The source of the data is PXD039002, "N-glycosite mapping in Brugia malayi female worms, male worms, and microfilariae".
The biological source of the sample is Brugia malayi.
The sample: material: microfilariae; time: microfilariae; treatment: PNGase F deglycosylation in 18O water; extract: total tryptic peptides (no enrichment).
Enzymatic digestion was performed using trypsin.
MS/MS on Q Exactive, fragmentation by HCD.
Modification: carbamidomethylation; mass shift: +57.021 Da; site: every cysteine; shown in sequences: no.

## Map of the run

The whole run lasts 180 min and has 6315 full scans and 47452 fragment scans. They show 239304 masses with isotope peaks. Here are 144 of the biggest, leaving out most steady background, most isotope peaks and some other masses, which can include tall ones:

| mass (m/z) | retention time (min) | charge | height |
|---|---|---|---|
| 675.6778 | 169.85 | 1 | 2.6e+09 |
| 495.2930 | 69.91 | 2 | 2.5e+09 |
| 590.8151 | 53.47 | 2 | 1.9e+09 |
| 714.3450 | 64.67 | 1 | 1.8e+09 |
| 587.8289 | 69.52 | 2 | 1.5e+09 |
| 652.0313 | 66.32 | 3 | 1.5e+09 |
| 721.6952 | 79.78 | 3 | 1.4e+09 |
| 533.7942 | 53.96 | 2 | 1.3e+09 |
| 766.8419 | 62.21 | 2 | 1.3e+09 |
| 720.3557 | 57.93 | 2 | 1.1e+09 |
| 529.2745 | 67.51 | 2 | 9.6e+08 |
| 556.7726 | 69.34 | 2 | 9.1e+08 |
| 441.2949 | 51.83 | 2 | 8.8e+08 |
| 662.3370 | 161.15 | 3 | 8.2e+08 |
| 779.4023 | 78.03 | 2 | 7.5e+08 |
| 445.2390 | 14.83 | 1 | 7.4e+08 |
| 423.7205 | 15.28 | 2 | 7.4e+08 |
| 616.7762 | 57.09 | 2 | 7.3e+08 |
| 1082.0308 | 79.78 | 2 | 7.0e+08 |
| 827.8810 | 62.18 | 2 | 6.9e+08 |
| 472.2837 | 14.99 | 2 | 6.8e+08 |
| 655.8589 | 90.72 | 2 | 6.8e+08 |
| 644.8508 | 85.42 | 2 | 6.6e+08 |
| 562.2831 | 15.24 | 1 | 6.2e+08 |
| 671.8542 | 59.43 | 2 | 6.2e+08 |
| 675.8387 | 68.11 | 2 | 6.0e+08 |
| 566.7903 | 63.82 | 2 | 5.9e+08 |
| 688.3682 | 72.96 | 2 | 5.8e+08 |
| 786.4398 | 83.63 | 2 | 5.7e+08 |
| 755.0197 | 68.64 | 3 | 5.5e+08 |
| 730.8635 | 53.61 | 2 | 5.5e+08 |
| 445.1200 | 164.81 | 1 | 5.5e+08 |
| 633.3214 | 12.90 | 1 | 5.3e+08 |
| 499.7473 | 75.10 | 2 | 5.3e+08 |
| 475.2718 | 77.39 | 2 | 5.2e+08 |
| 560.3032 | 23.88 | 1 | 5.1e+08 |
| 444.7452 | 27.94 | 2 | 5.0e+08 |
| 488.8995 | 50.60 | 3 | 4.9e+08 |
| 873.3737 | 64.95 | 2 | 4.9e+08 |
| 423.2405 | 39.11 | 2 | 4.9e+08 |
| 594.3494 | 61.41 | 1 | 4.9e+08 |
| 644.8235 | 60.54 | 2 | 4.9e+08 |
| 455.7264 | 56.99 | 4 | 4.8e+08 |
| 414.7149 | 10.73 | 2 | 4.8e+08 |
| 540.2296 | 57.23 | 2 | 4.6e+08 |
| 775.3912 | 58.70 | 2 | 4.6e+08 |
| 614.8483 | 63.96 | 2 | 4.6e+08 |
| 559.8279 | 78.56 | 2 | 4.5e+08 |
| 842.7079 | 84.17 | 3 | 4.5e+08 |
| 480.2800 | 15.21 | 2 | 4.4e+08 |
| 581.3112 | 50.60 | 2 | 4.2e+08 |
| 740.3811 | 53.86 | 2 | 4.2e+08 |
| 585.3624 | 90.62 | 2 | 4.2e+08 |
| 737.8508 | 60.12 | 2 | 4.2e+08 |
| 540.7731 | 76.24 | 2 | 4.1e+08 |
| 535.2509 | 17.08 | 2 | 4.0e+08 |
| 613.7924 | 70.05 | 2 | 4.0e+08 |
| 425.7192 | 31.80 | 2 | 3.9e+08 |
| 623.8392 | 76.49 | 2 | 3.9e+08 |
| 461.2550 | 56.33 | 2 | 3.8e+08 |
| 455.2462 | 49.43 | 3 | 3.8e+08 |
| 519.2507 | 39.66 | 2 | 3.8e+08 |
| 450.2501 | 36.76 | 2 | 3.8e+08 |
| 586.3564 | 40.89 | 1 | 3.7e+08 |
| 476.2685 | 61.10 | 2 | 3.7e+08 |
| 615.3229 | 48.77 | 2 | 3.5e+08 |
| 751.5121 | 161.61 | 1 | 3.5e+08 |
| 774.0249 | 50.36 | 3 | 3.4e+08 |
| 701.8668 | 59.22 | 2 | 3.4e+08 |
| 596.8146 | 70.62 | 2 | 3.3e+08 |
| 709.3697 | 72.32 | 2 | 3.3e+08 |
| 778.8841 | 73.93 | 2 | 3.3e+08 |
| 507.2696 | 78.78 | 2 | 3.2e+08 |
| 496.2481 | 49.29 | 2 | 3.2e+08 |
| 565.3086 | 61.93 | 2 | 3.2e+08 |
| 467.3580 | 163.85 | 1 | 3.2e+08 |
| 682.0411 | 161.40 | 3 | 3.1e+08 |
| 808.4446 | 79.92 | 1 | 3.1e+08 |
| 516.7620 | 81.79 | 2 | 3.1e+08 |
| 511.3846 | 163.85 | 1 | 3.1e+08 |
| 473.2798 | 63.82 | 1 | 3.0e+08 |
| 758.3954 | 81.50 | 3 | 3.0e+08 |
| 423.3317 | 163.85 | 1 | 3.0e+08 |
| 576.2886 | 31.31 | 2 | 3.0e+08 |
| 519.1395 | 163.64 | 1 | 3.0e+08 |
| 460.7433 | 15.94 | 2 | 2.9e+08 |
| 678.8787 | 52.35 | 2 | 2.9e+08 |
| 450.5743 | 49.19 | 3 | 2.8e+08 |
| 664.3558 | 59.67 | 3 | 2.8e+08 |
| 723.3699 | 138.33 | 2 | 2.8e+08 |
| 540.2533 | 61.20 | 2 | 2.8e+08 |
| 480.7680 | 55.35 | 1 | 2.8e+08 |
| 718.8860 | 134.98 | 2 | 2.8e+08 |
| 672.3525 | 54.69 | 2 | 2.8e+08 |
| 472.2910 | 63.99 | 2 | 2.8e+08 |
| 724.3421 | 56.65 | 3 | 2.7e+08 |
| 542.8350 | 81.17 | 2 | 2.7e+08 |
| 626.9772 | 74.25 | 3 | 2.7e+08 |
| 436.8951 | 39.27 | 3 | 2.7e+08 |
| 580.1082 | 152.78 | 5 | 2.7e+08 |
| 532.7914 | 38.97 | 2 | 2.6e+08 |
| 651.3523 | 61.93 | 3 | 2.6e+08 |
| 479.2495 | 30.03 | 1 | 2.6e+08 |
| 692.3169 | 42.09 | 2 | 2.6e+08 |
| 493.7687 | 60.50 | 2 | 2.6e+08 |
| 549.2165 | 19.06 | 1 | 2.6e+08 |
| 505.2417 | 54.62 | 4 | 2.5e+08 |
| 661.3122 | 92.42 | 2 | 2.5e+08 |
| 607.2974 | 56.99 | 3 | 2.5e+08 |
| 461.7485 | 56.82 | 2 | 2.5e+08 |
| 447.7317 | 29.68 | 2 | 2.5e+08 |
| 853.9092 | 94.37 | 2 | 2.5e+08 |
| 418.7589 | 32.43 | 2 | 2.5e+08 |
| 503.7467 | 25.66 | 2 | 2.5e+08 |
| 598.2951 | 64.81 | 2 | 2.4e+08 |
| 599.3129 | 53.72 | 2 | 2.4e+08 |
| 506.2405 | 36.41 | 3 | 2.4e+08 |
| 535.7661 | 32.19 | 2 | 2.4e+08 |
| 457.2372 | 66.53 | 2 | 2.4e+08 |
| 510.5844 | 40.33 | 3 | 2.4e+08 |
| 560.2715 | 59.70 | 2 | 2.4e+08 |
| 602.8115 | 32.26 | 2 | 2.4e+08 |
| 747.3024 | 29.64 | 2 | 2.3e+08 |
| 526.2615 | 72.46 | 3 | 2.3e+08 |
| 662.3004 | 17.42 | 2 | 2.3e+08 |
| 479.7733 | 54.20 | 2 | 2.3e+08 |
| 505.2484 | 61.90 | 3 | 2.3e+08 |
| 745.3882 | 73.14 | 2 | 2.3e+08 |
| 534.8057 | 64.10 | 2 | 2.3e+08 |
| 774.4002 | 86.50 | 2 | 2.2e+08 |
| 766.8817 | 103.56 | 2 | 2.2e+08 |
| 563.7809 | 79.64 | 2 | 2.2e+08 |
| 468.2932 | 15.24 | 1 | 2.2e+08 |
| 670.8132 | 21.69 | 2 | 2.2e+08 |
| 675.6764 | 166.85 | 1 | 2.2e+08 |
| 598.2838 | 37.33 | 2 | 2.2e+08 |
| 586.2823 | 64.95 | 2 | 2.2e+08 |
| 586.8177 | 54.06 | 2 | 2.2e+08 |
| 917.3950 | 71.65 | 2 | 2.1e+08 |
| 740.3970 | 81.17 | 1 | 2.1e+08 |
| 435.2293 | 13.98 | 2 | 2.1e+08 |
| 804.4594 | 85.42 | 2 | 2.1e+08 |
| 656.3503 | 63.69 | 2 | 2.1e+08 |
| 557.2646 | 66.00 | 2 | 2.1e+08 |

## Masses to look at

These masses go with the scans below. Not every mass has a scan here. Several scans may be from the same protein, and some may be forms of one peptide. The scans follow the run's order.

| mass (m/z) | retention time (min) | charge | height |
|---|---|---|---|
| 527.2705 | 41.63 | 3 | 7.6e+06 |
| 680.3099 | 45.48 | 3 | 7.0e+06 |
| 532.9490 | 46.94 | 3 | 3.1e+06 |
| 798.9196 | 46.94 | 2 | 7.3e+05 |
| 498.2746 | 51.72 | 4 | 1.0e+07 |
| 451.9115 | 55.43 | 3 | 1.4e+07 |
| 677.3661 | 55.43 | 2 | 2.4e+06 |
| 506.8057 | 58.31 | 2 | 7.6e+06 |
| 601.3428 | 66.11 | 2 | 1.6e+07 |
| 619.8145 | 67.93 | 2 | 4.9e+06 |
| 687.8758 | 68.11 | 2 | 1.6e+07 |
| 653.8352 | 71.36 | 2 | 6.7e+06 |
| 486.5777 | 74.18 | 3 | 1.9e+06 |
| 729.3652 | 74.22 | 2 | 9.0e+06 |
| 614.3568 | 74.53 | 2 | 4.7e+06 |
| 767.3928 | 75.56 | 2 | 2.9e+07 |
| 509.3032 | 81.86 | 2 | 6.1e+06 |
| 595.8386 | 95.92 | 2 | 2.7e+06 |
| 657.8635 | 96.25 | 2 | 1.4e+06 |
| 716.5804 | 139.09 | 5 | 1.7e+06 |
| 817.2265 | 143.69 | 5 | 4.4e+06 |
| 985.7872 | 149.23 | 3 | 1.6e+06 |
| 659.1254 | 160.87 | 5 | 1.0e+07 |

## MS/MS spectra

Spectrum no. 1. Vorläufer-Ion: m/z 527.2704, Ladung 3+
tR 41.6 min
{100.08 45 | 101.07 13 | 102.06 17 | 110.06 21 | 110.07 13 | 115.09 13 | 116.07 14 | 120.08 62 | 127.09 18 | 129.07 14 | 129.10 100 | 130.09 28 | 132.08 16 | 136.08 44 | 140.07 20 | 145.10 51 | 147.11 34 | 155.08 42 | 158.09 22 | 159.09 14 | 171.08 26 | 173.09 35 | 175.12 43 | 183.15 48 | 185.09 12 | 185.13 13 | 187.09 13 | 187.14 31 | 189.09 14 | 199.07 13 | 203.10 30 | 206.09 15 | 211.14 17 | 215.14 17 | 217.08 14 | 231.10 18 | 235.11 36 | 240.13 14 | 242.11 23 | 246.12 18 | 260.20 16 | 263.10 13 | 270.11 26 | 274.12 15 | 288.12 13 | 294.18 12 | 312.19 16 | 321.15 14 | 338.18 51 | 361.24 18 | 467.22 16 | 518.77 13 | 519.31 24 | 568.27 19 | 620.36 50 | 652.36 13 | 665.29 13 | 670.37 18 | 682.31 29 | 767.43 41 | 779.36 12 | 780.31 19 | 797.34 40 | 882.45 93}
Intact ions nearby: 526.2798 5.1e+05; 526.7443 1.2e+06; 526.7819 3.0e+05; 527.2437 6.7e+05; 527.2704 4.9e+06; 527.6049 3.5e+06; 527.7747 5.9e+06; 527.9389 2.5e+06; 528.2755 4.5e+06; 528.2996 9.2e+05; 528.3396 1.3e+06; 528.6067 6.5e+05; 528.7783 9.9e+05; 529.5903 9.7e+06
Peak identities: 175.12 -> y1, 338.18 -> y2, 467.22 -> y3, 568.27 -> y4, 682.31 -> y5, 797.34 -> y6, 231.10 -> b2, 670.37 -> b6, 158.09 -> y1-NH3, 321.15 -> y2-NH3, 665.29 -> y5-NH3, 780.31 -> y6-NH3, 652.36 -> b6-H2O, 203.10 -> a2, 294.18 -> internal-PIT-H2O, 312.19 -> internal-PIT, 102.06 -> immonium E, 136.08 -> immonium Y
Match: TEKPITLDNTEYR
Match probability: 99%
Runners-up: nothing close
Probably mixed in: ATDFTSATLK, 2+, precursor 527.77. Ions: 147.11 -> y1, 173.09 -> b2, 260.20 -> y2, 288.12 -> b3, 361.24 -> y3, 519.31 -> y5, 620.36 -> y6, 767.43 -> y7, 882.45 -> y8

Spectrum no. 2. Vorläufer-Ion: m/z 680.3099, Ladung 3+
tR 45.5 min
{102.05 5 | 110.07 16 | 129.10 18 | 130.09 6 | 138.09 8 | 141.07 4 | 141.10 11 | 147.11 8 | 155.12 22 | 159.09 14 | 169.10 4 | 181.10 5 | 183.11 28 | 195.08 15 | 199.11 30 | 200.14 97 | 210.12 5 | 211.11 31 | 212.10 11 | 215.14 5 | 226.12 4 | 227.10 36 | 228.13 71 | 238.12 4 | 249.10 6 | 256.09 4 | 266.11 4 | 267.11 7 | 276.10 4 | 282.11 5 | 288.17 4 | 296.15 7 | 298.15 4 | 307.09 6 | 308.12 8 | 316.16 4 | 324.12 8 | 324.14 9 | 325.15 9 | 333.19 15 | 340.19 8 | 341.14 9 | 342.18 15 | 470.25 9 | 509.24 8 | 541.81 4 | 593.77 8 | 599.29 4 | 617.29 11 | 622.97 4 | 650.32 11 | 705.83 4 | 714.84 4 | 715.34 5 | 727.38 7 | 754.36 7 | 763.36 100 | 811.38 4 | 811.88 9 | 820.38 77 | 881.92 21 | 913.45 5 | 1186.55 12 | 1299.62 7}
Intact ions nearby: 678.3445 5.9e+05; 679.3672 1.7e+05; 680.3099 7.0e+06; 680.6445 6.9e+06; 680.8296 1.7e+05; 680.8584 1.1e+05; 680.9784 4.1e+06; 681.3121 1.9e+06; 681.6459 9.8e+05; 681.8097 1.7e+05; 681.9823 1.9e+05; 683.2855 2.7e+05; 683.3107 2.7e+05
Peak identities: -
Match: unknown

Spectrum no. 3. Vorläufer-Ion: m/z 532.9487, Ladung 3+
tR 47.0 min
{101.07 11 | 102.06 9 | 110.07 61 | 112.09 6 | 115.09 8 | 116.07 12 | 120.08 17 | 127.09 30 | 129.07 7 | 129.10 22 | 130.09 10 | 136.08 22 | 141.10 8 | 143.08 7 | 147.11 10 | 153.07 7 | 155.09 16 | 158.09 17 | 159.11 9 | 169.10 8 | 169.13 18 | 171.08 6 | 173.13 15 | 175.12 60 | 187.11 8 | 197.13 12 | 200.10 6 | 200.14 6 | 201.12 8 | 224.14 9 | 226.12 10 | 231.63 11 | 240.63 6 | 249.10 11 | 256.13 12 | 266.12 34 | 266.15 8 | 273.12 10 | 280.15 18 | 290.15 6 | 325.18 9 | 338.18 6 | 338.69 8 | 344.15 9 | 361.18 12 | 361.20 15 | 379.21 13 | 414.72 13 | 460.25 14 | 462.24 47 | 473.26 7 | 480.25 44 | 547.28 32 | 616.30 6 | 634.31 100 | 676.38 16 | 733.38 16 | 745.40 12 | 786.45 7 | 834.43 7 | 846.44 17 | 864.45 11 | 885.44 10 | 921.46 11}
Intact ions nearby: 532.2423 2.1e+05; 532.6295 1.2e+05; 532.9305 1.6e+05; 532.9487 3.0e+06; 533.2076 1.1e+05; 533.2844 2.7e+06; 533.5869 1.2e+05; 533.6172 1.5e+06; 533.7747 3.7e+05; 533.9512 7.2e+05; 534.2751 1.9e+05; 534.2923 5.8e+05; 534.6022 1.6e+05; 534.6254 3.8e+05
Peak identities: 175.12 -> y1, 290.15 -> y2, 361.18 -> y3, 460.25 -> y4, 547.28 -> y5, 634.31 -> y6, 733.38 -> y7, 834.43 -> y8, 921.46 -> y9, 266.12 -> b2, 379.21 -> b3, 480.25 -> b4, 240.63 -> b4^2+, 676.38 -> b6, 338.69 -> b6^2+, 864.45 -> b8, 158.09 -> y1-NH3, 273.12 -> y2-NH3, 344.15 -> y3-NH3, 616.30 -> y6-H2O, 249.10 -> b2-NH3, 361.20 -> b3-H2O, 462.24 -> b4-H2O, 231.63 -> b4-H2O^2+, 280.15 -> b5-H2O^2+, 745.40 -> b7-H2O, 846.44 -> b8-H2O, 473.26 -> b9-H2O^2+, 159.11 -> internal-VS-CO, 169.10 -> internal-VS-H2O, 169.13 -> internal-PV-CO, 173.13 -> internal-TV-CO, 187.11 -> internal-VS, 197.13 -> internal-PV, 201.12 -> internal-TV, 101.07 -> immonium Q, 110.07 -> immonium H, 112.09 -> immonium R-NH3
Match: HQLTPVSTVSSVADR
Match probability: 99%
Runners-up: nothing close

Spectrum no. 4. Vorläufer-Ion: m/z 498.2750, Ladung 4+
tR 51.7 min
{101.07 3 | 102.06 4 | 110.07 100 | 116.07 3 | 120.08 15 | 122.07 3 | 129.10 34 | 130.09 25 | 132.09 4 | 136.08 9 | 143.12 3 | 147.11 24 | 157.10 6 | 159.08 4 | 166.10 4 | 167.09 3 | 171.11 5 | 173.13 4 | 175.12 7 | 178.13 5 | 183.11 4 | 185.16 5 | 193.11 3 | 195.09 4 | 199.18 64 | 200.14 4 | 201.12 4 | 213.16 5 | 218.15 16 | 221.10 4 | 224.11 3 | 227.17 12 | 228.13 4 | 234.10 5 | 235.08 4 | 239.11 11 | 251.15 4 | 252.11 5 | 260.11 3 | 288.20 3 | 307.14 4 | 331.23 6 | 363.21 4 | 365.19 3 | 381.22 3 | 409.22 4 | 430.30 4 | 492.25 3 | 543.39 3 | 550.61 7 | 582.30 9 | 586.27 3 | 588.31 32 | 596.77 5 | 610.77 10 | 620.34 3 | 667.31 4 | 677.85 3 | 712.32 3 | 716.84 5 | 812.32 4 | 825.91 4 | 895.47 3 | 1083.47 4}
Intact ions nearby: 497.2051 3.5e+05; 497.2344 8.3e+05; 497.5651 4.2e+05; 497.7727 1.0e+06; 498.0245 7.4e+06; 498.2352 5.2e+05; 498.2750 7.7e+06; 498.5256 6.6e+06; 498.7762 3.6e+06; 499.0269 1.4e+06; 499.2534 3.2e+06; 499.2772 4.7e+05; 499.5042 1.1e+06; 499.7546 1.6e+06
Peak identities: 147.11 -> y1, 218.15 -> y2, 331.23 -> y3, 430.30 -> y4, 543.39 -> y5, 677.85 -> y12^2+, 550.61 -> y15^3+, 588.31 -> y16^3+, 227.17 -> b2, 129.10 -> y1-H2O, 130.09 -> y1-NH3, 200.14 -> y2-H2O, 201.12 -> y2-NH3, 199.18 -> a2, 143.12 -> internal-LG-CO, 159.08 -> internal-GT, 171.11 -> internal-LG, 185.16 -> internal-LV-CO, 213.16 -> internal-LV, 221.10 -> internal-TH-H2O, 224.11 -> internal-NH-CO, 239.11 -> internal-TH, 251.15 -> internal-HL, 252.11 -> internal-NH, 365.19 -> internal-NHL, 409.22 -> internal-LGTH, 101.07 -> immonium Q, 102.06 -> immonium E, 110.07 -> immonium H
Match: LILGTHTSDEQNHLVIAK with an M+1 precursor
Match probability: 90%
Runners-up: nothing close

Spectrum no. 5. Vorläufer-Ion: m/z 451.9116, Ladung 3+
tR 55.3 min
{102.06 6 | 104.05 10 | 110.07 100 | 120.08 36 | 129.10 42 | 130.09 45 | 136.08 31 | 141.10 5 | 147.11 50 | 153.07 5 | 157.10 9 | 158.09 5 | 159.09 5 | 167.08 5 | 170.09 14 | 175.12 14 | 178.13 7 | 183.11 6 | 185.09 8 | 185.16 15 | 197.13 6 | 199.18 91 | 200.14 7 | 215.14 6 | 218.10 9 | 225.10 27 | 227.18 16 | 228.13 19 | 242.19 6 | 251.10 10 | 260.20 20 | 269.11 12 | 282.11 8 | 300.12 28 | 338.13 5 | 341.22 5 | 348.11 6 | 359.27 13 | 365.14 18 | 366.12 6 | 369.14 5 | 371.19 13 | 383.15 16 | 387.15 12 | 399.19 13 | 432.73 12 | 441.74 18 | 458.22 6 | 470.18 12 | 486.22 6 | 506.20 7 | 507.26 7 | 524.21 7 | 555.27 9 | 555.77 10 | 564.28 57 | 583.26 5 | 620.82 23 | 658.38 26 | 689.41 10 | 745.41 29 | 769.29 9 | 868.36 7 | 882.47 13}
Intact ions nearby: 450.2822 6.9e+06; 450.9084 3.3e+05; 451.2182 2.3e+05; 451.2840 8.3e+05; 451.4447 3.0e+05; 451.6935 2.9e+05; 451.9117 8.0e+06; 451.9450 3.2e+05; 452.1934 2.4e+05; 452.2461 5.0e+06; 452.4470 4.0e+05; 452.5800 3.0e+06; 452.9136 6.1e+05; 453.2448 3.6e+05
Peak identities: 147.11 -> y1, 260.20 -> y2, 359.27 -> y3, 658.38 -> y6, 745.41 -> y7, 882.47 -> y8, 441.74 -> y8^2+, 507.26 -> y9^2+, 564.28 -> y10^2+, 620.82 -> y11^2+, 227.18 -> b2, 341.22 -> b3, 129.10 -> y1-H2O, 130.09 -> y1-NH3, 242.19 -> y2-H2O, 432.73 -> y8-H2O^2+, 555.27 -> y10-H2O^2+, 199.18 -> a2, 157.10 -> internal-SP-CO, 167.08 -> internal-SP-H2O, 185.09 -> internal-SP, 200.14 -> internal-IN-CO, 225.10 -> internal-HS, 228.13 -> internal-IN, 269.11 -> internal-MH, 282.11 -> internal-PSD-H2O, 300.12 -> internal-PSD, 383.15 -> internal-NMH, 387.15 -> internal-SPSD, 399.19 -> internal-PSDV, 470.18 -> internal-NMHS, 104.05 -> immonium M, 110.07 -> immonium H, 555.77 -> y10-H2O^2+ iso1
Match: LINMHSPSDVLK
Match probability: 99%
Runners-up: nothing close

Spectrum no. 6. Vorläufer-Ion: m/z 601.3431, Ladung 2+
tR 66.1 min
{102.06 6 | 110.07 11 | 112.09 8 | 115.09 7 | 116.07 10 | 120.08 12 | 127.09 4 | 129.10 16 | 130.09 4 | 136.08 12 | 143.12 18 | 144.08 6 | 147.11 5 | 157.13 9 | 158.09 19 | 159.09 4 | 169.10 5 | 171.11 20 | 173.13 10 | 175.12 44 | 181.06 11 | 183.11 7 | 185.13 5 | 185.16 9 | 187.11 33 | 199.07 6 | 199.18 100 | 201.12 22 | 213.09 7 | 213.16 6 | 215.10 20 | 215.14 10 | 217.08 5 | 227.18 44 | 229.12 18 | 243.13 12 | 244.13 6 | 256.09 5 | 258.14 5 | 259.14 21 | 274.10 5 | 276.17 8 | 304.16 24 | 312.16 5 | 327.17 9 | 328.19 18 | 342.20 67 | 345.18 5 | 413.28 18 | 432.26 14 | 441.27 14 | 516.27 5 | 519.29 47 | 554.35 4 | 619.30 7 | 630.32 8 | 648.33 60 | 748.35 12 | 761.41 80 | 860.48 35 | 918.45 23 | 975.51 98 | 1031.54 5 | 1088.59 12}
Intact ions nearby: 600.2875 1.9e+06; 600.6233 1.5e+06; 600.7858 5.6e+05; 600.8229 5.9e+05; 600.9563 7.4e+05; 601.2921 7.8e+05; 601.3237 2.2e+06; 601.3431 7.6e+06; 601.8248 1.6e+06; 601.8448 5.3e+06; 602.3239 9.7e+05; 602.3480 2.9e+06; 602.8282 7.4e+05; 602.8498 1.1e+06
Peak identities: 175.12 -> y1, 276.17 -> y2, 432.26 -> y4, 519.29 -> y5, 648.33 -> y6, 761.41 -> y7, 860.48 -> y8, 975.51 -> y9, 1088.59 -> y10, 227.18 -> b2, 342.20 -> b3, 441.27 -> b4, 554.35 -> b5, 158.09 -> y1-NH3, 259.14 -> y2-NH3, 630.32 -> y6-H2O, 199.18 -> a2, 413.28 -> a4, 173.13 -> internal-VT-CO, 183.11 -> internal-VT-H2O, 185.16 -> internal-VI-CO, 187.11 -> internal-DV-CO, 199.07 -> internal-ES-H2O, 201.12 -> internal-VT, 213.16 -> internal-VI, 215.10 -> internal-DV, 215.14 -> internal-IE-CO, 217.08 -> internal-ES, 229.12 -> internal-LD, 243.13 -> internal-IE, 244.13 -> internal-SGV, 256.09 -> internal-ESG-H2O, 258.14 -> internal-GVT, 274.10 -> internal-ESG, 328.19 -> internal-LDV, 345.18 -> internal-SGVT, 102.06 -> immonium E, 112.09 -> immonium R-NH3
Match: ILDVIESGVTR
Match probability: 99%
Runners-up: nothing close

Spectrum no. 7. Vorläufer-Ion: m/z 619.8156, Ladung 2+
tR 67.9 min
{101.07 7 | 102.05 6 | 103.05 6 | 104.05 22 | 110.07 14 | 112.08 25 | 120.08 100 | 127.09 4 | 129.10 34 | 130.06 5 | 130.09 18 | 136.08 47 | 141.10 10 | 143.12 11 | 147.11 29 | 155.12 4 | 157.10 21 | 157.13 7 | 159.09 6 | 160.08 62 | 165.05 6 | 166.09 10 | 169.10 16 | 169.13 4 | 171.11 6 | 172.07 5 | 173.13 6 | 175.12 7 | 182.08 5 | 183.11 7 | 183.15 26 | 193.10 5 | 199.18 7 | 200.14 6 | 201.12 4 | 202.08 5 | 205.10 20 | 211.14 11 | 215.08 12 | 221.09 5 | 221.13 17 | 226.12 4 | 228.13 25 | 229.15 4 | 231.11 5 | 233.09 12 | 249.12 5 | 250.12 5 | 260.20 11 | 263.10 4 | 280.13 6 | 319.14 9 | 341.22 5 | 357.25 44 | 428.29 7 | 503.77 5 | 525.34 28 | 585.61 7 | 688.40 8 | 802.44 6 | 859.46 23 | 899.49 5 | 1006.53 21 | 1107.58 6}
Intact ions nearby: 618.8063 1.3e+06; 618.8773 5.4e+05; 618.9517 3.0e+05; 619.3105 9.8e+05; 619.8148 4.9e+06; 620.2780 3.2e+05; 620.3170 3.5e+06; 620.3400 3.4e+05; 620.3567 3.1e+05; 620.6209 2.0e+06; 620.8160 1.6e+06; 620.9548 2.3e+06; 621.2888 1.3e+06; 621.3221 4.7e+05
Peak identities: 147.11 -> y1, 260.20 -> y2, 357.25 -> y3, 428.29 -> y4, 525.34 -> y5, 688.40 -> y6, 802.44 -> y7, 859.46 -> y8, 1006.53 -> y9, 503.77 -> y9^2+, 1107.58 -> y10, 233.09 -> b2, 129.10 -> y1-H2O, 130.09 -> y1-NH3, 215.08 -> b2-H2O, 205.10 -> a2, 141.10 -> internal-PA-CO, 169.10 -> internal-PA, 172.07 -> internal-GN, 183.15 -> internal-PL-CO, 211.14 -> internal-PL, 221.13 -> internal-TF-CO, 231.11 -> internal-TF-H2O, 249.12 -> internal-TF, 319.14 -> internal-FGN, 104.05 -> immonium M, 120.08 -> immonium F, 136.08 -> immonium Y
Match: MTFGNYPAPLK
Match probability: 99%
Runners-up: nothing close

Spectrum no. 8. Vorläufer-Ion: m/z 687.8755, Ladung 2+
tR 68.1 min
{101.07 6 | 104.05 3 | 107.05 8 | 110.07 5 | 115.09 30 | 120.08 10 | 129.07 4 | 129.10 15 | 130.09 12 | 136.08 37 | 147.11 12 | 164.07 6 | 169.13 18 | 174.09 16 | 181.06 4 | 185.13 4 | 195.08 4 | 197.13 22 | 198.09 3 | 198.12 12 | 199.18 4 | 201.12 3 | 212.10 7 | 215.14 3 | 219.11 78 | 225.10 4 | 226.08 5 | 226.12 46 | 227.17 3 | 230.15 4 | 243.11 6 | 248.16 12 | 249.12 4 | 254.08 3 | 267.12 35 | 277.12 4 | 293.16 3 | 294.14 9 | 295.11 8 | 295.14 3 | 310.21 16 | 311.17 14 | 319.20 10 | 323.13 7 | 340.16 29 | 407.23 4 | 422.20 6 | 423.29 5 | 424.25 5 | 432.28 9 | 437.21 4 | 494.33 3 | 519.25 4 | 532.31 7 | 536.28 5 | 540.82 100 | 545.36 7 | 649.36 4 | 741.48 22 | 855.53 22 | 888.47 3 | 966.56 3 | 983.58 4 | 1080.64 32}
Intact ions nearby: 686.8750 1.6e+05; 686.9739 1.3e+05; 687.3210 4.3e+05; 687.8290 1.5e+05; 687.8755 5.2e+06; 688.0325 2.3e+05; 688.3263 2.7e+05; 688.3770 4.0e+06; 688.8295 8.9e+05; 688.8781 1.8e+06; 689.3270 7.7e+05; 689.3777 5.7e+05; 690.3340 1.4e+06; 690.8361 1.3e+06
Peak identities: 147.11 -> y1, 248.16 -> y2, 319.20 -> y3, 432.28 -> y4, 545.36 -> y5, 741.48 -> y7, 855.53 -> y8, 983.58 -> y9, 1080.64 -> y10, 540.82 -> y10^2+, 295.11 -> b2, 129.10 -> y1-H2O, 130.09 -> y1-NH3, 230.15 -> y2-H2O, 966.56 -> y9-NH3, 532.31 -> y10-NH3^2+, 267.12 -> a2, 169.13 -> internal-PV-CO, 185.13 -> internal-LA, 197.13 -> internal-PV, 198.12 -> internal-PQ-CO, 199.18 -> internal-LL-CO, 212.10 -> internal-NP, 226.12 -> internal-PQ, 227.17 -> internal-LL, 243.11 -> internal-QN, 310.21 -> internal-PVL, 311.17 -> internal-NPV, 340.16 -> internal-PQN, 423.29 -> internal-PVLL, 424.25 -> internal-NPVL, 437.21 -> internal-PQNP, 494.33 -> internal-PVLLA, 536.28 -> internal-PQNPV, 649.36 -> internal-PQNPVL, 101.07 -> immonium Q, 104.05 -> immonium M, 136.08 -> immonium Y
Match: YMPQNPVLLATK
Match probability: 99%
Runners-up: nothing close

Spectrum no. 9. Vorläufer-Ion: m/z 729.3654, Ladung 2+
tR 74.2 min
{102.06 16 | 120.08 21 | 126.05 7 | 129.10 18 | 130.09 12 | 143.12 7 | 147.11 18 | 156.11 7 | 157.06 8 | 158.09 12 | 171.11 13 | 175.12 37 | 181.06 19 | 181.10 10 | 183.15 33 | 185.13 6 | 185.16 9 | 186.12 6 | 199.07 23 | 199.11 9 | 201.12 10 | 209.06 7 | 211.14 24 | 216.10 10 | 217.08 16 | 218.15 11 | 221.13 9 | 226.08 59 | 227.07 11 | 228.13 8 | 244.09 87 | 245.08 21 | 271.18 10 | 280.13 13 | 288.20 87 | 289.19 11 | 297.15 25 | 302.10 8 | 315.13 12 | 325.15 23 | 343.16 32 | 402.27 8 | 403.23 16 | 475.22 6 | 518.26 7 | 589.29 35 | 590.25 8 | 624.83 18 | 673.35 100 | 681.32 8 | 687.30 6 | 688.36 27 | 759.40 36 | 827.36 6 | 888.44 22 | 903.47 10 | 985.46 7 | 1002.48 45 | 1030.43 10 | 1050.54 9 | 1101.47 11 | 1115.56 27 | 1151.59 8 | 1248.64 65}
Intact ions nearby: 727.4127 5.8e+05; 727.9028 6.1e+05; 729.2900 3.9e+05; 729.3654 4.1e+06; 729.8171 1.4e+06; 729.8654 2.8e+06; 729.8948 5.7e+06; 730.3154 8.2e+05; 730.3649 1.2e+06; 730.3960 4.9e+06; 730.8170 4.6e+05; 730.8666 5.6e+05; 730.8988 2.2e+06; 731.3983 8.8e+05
Peak identities: 175.12 -> y1, 288.20 -> y2, 403.23 -> y3, 518.26 -> y4, 589.29 -> y5, 688.36 -> y6, 759.40 -> y7, 888.44 -> y8, 1002.48 -> y9, 1115.56 -> y10, 244.09 -> b2, 343.16 -> b3, 158.09 -> y1-NH3, 271.18 -> y2-NH3, 985.46 -> y9-NH3, 226.08 -> b2-H2O, 227.07 -> b2-NH3, 325.15 -> b3-H2O, 681.32 -> b6-H2O, 102.06 -> a1, 216.10 -> a2, 143.12 -> internal-AV-CO, 171.11 -> internal-AV, 228.13 -> internal-LN, 302.10 -> internal-ADD, 315.13 -> internal-NEA
Match: ENVLNEAVADDLR
Match probability: 99%
Runners-up: nothing close
Probably mixed in: LPPTFEDASVIAAK, 2+, precursor 729.89. Ions: 147.11 -> y1, 211.14 -> b2, 218.15 -> y2, 289.19 -> y3, 402.27 -> y4, 903.47 -> y9, 1050.54 -> y10, 1151.59 -> y11, 1248.64 -> y12

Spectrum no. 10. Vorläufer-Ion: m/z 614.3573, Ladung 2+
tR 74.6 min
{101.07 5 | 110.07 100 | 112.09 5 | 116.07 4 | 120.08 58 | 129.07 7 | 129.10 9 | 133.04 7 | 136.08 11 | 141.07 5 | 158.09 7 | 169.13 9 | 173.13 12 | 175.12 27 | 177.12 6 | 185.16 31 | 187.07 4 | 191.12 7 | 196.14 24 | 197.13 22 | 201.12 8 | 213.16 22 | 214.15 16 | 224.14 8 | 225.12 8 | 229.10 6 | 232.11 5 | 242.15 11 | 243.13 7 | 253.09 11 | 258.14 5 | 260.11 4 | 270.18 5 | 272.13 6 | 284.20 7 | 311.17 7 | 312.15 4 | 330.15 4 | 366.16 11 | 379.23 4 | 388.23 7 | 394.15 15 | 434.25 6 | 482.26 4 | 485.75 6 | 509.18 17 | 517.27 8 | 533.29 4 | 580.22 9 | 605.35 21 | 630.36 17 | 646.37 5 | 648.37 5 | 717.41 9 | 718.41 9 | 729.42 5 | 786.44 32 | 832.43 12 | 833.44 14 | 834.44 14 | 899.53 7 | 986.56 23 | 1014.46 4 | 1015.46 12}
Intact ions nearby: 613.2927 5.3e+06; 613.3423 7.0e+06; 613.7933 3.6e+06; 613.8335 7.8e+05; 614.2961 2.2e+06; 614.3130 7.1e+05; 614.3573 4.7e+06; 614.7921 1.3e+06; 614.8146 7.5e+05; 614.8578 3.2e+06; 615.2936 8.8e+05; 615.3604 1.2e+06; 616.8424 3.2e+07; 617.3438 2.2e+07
Peak identities: 175.12 -> y1, 388.23 -> y3, 517.27 -> y4, 630.36 -> y5, 729.42 -> y6, 786.44 -> y7, 899.53 -> y8, 986.56 -> y9, 242.15 -> b2, 158.09 -> y1-NH3, 272.13 -> y2-NH3, 224.14 -> b2-H2O, 225.12 -> b2-NH3, 311.17 -> b3-H2O, 312.15 -> b3-NH3, 482.26 -> b5-NH3, 101.07 -> a1, 214.15 -> a2, 605.35 -> precursor-H2O^2+, 258.14 -> internal-SIG, 270.18 -> internal-IGV, 112.09 -> immonium R-NH3
Match: QLSIGVLEVNR
Match probability: 99%
Runners-up: nothing close

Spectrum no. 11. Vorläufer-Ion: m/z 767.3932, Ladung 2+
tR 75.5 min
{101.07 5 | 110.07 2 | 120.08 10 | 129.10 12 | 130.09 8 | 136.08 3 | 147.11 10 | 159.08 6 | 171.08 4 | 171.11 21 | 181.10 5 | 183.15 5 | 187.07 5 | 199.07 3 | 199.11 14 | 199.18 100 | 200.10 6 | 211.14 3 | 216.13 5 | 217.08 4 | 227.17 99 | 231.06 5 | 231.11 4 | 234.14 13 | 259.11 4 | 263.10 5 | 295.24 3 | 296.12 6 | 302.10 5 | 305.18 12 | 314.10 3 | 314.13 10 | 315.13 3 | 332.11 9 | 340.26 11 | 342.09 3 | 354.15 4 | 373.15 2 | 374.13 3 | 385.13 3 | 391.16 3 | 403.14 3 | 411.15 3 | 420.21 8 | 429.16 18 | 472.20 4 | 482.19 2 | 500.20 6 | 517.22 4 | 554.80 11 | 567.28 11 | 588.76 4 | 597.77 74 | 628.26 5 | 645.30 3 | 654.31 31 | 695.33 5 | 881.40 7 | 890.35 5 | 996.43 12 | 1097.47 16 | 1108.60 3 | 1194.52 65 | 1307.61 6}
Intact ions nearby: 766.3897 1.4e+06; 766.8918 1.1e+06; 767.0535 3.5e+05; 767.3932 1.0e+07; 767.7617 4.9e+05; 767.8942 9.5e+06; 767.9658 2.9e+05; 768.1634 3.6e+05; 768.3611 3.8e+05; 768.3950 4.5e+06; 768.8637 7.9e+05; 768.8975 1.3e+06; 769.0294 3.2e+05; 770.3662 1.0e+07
Peak identities: 147.11 -> y1, 234.14 -> y2, 305.18 -> y3, 420.21 -> y4, 567.28 -> y5, 695.33 -> y6, 881.40 -> y8, 996.43 -> y9, 1097.47 -> y10, 1194.52 -> y11, 597.77 -> y11^2+, 1307.61 -> y12, 654.31 -> y12^2+, 227.17 -> b2, 340.26 -> b3, 129.10 -> y1-H2O, 130.09 -> y1-NH3, 216.13 -> y2-H2O, 588.76 -> y11-H2O^2+, 645.30 -> y12-H2O^2+, 199.18 -> a2, 159.08 -> internal-AS, 171.11 -> internal-PT-CO, 181.10 -> internal-PT-H2O, 183.15 -> internal-LP-CO, 187.07 -> internal-DA, 199.07 -> internal-TD-H2O, 199.11 -> internal-PT, 200.10 -> internal-AQ, 211.14 -> internal-LP, 217.08 -> internal-TD, 231.06 -> internal-DD, 263.10 -> internal-FD, 296.12 -> internal-PTD-H2O, 302.10 -> internal-DDA, 314.10 -> internal-TDD-H2O, 314.13 -> internal-PTD, 315.13 -> internal-DAQ, 332.11 -> internal-TDD, 391.16 -> internal-QFD, 403.14 -> internal-TDDA, 429.16 -> internal-PTDD, 500.20 -> internal-PTDDA, 628.26 -> internal-PTDDAQ, 101.07 -> immonium Q, 120.08 -> immonium F
Match: LLLPTDDAQFDASK
Match probability: 99%
Runners-up: nothing close

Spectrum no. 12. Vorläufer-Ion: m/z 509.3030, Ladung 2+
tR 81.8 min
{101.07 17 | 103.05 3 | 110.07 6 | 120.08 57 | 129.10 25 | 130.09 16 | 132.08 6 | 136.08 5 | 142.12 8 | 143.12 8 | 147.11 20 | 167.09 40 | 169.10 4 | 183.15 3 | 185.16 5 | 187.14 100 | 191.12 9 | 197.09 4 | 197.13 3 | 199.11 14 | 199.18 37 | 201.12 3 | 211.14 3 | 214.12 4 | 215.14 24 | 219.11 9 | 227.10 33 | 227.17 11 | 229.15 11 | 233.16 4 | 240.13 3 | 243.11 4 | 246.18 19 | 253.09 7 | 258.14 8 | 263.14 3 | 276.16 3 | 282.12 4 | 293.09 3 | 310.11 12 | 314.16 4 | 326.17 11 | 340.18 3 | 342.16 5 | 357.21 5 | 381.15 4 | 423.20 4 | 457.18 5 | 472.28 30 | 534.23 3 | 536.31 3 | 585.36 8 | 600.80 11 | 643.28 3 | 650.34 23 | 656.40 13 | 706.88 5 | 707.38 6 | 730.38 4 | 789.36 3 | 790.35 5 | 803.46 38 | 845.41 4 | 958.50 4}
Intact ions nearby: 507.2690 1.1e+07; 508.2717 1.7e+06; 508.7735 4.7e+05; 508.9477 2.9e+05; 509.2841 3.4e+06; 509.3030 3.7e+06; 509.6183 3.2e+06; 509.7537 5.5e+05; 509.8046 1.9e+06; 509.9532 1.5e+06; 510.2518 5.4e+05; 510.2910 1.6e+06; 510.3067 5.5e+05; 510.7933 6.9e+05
Peak identities: 147.11 -> y1, 246.18 -> y2, 472.28 -> y4, 585.36 -> y5, 656.40 -> y6, 803.46 -> y7, 215.14 -> b2, 129.10 -> y1-H2O, 130.09 -> y1-NH3, 229.15 -> y2-NH3, 357.21 -> y3-H2O, 197.13 -> b2-H2O, 187.14 -> a2, 183.15 -> internal-LP-CO, 191.12 -> internal-FA-CO, 199.11 -> internal-PE-CO, 211.14 -> internal-LP, 219.11 -> internal-FA, 227.10 -> internal-PE, 326.17 -> internal-PEV, 340.18 -> internal-LPE, 120.08 -> immonium F
Match: TLFALPEVK
Match probability: 99%
Runners-up: nothing close

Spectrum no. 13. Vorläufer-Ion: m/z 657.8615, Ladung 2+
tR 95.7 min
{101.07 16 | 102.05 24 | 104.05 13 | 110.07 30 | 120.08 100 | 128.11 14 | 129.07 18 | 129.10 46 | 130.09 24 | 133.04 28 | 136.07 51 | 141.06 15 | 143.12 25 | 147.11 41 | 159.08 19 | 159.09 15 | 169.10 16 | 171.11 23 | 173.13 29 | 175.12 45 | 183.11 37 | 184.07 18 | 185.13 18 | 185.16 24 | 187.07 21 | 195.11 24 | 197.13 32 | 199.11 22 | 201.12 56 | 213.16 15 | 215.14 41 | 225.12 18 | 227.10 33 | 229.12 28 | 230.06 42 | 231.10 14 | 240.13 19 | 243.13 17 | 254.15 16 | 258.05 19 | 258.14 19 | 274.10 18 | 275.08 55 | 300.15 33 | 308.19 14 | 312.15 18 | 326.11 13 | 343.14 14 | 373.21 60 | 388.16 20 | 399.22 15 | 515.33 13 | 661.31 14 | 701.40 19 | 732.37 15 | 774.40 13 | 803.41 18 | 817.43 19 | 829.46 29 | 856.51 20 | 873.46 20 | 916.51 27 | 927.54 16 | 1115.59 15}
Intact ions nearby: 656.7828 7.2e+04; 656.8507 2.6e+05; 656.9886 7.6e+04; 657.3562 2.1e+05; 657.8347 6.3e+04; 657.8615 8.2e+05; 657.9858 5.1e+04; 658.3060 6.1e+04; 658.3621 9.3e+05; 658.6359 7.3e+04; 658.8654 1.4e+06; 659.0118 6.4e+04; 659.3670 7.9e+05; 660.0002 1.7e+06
Peak identities: 175.12 -> y1, 515.33 -> y4, 701.40 -> y5, 829.46 -> y6, 258.14 -> b3, 169.10 -> b2-H2O, 240.13 -> b3-H2O, 101.07 -> immonium Q, 159.09 -> immonium W
Match: VSADIQWQVIR
Match probability: 80%
Runners-up: IGLDLAALNMQR, 5%
Different peptides fit this precursor.
Probably mixed in: VTELVLSYTYK, 2+, precursor 658.36. Ions: 147.11 -> y1, 201.12 -> b2, 661.31 -> y5, 774.40 -> y6, 873.46 -> y7, 1115.59 -> y9

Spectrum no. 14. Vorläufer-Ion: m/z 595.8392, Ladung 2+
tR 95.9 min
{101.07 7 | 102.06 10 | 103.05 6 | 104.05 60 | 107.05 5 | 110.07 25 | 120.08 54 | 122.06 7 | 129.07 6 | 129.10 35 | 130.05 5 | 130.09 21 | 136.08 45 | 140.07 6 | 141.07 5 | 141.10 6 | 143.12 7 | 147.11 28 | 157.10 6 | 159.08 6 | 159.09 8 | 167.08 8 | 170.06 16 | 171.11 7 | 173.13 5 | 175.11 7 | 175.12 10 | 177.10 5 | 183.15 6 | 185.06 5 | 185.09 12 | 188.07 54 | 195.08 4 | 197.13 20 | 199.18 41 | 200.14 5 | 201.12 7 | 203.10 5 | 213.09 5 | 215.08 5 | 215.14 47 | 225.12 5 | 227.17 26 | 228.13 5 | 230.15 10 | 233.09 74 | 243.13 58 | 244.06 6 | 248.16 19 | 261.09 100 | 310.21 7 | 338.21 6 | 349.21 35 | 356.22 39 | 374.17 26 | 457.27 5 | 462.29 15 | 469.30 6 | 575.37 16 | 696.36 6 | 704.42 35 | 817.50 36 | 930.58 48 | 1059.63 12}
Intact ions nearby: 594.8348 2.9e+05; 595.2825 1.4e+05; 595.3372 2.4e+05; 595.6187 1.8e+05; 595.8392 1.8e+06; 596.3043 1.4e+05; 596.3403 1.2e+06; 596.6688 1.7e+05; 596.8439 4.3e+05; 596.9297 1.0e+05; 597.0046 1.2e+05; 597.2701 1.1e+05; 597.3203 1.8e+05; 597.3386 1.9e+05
Peak identities: 147.11 -> y1, 248.16 -> y2, 349.21 -> y3, 462.29 -> y4, 575.37 -> y5, 704.42 -> y6, 817.50 -> y7, 930.58 -> y8, 1059.63 -> y9, 261.09 -> b2, 374.17 -> b3, 129.10 -> y1-H2O, 130.09 -> y1-NH3, 230.15 -> y2-H2O, 233.09 -> a2, 175.11 -> internal-TT-CO, 185.09 -> internal-TT-H2O, 197.13 -> internal-IT-H2O, 199.18 -> internal-LL-CO, 203.10 -> internal-TT, 215.14 -> internal-IT, 225.12 -> internal-EL-H2O, 227.17 -> internal-LL, 243.13 -> internal-EL, 338.21 -> internal-ELL-H2O, 356.22 -> internal-ELL, 457.27 -> internal-EIIT, 469.30 -> internal-LLEI, 102.06 -> immonium E, 104.05 -> immonium M
Match: MELLEIITTK
Match probability: 99%
Runners-up: nothing close

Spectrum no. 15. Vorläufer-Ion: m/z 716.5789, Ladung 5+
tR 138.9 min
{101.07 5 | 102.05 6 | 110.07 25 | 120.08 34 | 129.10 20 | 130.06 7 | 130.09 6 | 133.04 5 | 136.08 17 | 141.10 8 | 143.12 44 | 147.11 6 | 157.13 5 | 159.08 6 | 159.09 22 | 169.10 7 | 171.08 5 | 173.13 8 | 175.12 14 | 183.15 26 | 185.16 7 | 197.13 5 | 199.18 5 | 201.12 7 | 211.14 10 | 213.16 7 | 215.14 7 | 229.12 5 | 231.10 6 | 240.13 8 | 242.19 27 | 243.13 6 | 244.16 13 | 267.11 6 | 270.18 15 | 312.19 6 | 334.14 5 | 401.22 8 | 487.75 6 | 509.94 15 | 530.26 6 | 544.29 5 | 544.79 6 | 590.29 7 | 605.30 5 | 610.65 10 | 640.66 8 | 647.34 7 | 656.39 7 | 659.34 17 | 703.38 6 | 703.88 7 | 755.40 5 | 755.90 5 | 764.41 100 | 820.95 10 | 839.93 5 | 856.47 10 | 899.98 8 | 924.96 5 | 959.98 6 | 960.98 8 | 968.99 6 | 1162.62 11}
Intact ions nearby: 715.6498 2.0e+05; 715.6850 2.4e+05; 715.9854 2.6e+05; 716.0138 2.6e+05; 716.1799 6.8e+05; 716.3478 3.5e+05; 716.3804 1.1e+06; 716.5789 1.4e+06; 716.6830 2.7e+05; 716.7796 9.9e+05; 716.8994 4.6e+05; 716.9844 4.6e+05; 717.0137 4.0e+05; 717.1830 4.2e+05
Peak identities: 175.12 -> y1, 401.22 -> y3, 487.75 -> y9^2+, 544.29 -> y10^2+, 659.34 -> y12^2+, 764.41 -> y14^2+, 509.94 -> y14^3+, 820.95 -> y15^2+, 856.47 -> y16^2+, 899.98 -> y17^2+, 242.19 -> b2, 656.39 -> b6, 590.29 -> b10^2+, 703.38 -> b12^2+, 968.99 -> b18^2+, 755.40 -> y14-H2O^2+, 755.90 -> y14-NH3^2+, 924.96 -> b17-NH3^2+, 959.98 -> b18-H2O^2+, 159.08 -> internal-AS, 183.15 -> internal-LP-CO, 197.13 -> internal-VP, 211.14 -> internal-LP, 215.14 -> internal-IT, 231.10 -> internal-TE, 243.13 -> internal-LE, 267.11 -> internal-EH, 312.19 -> internal-PIT, 102.05 -> immonium E, 110.07 -> immonium H, 133.04 -> immonium C(cam), 544.79 -> y10^2+ iso1, 703.88 -> b12^2+ iso1
Match: KLESVVPEHCIIASNTSALPITEIASASTRPER with an M+2 precursor
Match probability: 75%
Runners-up: KLESVVPEHCIIASN[Deamidated]TSALPITEIASASTRPER with an M+1 precursor, 10%
Either deamidation, or the instrument picked a heavier isotope.

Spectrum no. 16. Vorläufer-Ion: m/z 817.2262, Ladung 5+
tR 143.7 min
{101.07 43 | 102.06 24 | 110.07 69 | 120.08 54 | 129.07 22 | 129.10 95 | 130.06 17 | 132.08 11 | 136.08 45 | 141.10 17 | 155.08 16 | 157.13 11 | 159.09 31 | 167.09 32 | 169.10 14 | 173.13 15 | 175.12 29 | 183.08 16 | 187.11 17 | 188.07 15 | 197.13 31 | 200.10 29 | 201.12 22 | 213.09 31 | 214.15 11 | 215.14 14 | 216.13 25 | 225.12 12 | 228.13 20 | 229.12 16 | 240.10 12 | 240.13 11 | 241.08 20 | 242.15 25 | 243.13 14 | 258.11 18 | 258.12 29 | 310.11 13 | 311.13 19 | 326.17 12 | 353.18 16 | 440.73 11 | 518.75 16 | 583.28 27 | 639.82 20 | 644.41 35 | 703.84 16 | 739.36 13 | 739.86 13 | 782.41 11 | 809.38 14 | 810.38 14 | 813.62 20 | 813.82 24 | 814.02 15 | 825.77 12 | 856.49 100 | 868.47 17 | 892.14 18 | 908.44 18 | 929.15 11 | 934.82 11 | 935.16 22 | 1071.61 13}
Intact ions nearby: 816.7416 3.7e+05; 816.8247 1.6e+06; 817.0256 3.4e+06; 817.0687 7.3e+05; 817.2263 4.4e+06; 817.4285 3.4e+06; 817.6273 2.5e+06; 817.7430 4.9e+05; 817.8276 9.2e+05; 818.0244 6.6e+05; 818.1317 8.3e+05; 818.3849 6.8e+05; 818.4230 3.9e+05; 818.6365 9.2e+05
Peak identities: -
Match: no confident match

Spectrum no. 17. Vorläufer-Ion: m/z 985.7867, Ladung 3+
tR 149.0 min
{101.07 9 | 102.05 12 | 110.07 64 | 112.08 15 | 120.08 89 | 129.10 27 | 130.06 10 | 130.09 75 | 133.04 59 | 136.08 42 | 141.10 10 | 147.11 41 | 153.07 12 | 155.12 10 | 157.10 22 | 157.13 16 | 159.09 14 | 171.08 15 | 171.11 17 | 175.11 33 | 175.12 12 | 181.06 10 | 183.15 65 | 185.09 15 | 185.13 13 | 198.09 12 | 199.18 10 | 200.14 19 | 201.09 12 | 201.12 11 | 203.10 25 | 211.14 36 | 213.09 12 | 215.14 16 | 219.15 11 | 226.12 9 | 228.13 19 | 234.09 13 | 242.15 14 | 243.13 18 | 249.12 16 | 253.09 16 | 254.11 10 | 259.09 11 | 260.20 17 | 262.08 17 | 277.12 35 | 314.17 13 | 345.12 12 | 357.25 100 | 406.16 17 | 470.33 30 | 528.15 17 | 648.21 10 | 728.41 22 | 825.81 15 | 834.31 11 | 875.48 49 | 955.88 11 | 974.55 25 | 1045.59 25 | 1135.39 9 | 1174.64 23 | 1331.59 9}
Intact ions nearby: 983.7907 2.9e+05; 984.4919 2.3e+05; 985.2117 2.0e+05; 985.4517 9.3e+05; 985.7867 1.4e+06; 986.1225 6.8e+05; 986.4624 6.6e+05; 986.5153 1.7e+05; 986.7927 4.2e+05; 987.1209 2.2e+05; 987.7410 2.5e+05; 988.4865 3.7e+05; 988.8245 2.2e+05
Peak identities: 147.11 -> y1, 260.20 -> y2, 357.25 -> y3, 470.33 -> y4, 728.41 -> y6, 875.48 -> y7, 974.55 -> y8, 1045.59 -> y9, 1174.64 -> y10, 203.10 -> b2, 834.31 -> b14^2+, 129.10 -> y1-H2O, 130.09 -> y1-NH3, 185.09 -> b2-H2O, 345.12 -> b3-H2O, 175.11 -> a2, 157.13 -> internal-AI-CO, 171.11 -> internal-VA, 183.15 -> internal-LP-CO, 185.13 -> internal-AI, 201.09 -> internal-EA, 211.14 -> internal-LP, 215.14 -> internal-IE-CO, 234.09 -> internal-TC-CO, 243.13 -> internal-IE, 249.12 -> internal-FE-CO, 253.09 -> internal-HD, 259.09 -> internal-EE, 262.08 -> internal-TC, 277.12 -> internal-FE, 314.17 -> internal-AIE, 406.16 -> internal-FEE, 528.15 -> internal-HDCD, 102.05 -> immonium E, 110.07 -> immonium H, 120.08 -> immonium F, 133.04 -> immonium C(cam), 136.08 -> immonium Y
Match: TTCTYDDLHDCDVAIEAVFEELPLK with an M+1 precursor
Match probability: 90%
Runners-up: nothing close

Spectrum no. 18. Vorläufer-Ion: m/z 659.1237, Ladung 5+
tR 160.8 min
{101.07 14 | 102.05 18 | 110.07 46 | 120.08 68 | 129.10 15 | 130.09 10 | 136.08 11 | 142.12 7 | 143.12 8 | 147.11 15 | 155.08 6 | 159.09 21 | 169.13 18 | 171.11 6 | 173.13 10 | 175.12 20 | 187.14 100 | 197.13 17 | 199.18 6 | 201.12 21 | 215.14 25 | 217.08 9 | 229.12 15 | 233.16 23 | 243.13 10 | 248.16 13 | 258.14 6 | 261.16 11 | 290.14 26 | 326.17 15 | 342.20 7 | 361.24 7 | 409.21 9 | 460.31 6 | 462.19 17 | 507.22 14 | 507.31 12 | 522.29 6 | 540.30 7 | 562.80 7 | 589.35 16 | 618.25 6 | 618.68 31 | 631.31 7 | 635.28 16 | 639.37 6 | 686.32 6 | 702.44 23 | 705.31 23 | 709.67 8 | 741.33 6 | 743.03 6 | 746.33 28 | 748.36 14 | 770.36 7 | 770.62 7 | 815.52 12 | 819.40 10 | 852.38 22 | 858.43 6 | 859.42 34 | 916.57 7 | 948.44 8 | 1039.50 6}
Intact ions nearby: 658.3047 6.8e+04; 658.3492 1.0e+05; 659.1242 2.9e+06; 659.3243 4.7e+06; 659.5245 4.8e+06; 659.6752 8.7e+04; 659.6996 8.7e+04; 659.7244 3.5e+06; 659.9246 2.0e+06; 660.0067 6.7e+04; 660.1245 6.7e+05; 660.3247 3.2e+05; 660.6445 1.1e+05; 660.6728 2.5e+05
Peak identities: 175.12 -> y1, 290.14 -> y2, 462.19 -> y4, 705.31 -> y7, 852.38 -> y8, 819.40 -> y15^2+, 215.14 -> b2, 197.13 -> b2-H2O, 187.14 -> a2, 102.05 -> immonium E, 110.07 -> immonium H, 120.08 -> immonium F, 159.09 -> immonium W
Match: TIFN[Deamidated]GHNAVVEDVAWHVLHEAVFGSVGDDR
Match probability: 40%
Runners-up: TIFNGHN[Deamidated]AVVEDVAWHVLHEAVFGSVGDDR, 10%; TIFNGHNAVVEDVAWHVLHEAVFGSVGDDR with an M+1 precursor, 5%
Either deamidation, or the instrument picked a heavier isotope.

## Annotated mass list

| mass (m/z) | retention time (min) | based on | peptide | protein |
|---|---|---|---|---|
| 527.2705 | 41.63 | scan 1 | TEKPITLDNTEYR | bma-rps-20 |
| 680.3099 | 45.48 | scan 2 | unlabelled | - |
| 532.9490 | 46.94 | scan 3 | HQLTPVSTVSSVADR | Trifunctional enzyme subunit alpha, mitochondrial (A0A0H5S3R4) |
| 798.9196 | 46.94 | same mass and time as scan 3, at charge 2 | HQLTPVSTVSSVADR | Trifunctional enzyme subunit alpha, mitochondrial (A0A0H5S3R4) |
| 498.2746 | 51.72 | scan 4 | LILGTHTSDEQNHLVIAK with an M+1 precursor | bma-lin-53 |
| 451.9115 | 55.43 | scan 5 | LINMHSPSDVLK | bma-rps-20 |
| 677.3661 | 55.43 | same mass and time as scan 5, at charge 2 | LINMHSPSDVLK | bma-rps-20 |
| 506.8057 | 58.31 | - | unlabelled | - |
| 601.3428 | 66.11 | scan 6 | ILDVIESGVTR | Trifunctional enzyme subunit alpha, mitochondrial (A0A0H5S3R4) |
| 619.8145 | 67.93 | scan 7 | MTFGNYPAPLK | Trifunctional enzyme subunit alpha, mitochondrial (A0A0H5S3R4) |
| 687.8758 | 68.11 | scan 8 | YMPQNPVLLATK | bma-lin-53 |
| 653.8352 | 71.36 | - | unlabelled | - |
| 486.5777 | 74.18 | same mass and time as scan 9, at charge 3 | ENVLNEAVADDLR | Trifunctional enzyme subunit alpha, mitochondrial (A0A0H5S3R4) |
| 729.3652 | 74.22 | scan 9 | ENVLNEAVADDLR | Trifunctional enzyme subunit alpha, mitochondrial (A0A0H5S3R4) |
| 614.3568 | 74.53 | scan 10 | QLSIGVLEVNR | Trifunctional enzyme subunit alpha, mitochondrial (A0A0H5S3R4) |
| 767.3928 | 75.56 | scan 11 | LLLPTDDAQFDASK | bma-lin-53 |
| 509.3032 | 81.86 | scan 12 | TLFALPEVK | Trifunctional enzyme subunit alpha, mitochondrial (A0A0H5S3R4) |
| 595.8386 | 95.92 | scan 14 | MELLEIITTK | Trifunctional enzyme subunit alpha, mitochondrial (A0A0H5S3R4) |
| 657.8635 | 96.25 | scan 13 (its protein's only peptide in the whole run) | VSADIQWQVIR (uncertain) | Bma-rpl-28, if the peptide is right (rests on one peptide) |
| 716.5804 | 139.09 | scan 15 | KLESVVPEHCIIASNTSALPITEIASASTRPER with an M+2 precursor (uncertain) | Trifunctional enzyme subunit alpha, mitochondrial (A0A0H5S3R4) |
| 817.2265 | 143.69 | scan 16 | unlabelled | - |
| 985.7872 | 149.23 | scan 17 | TTCTYDDLHDCDVAIEAVFEELPLK with an M+1 precursor | Trifunctional enzyme subunit alpha, mitochondrial (A0A0H5S3R4) |
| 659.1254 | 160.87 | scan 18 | TIFN[Deamidated]GHNAVVEDVAWHVLHEAVFGSVGDDR (only a guess) | bma-lin-53, if the peptide is right |

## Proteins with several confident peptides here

- Scans 1 and 5: 2 peptides of Small ribosomal subunit protein uS10 (bma-rps-20, A0A0K0JRG3). These scans cover residues 8-20 and 89-100 of its 120 residues.
- Scans 3, 6, 7, 9, 10, 12, 14, 15 and 17: 9 peptides of Trifunctional enzyme subunit alpha, mitochondrial (Bm2467, A0A0H5S3R4). These scans cover residues 81-93, 187-195, 249-259, 293-314, 430-454, 460-492, 505-514 and 663-677 of its 768 residues.
- Scans 4, 8 and 11: 3 peptides of Probable histone-binding protein lin-53 (bma-lin-53, A0A0K0IYK4). These scans cover residues 60-91 and 126-137 of its 418 residues. Scan 18 may belong here too.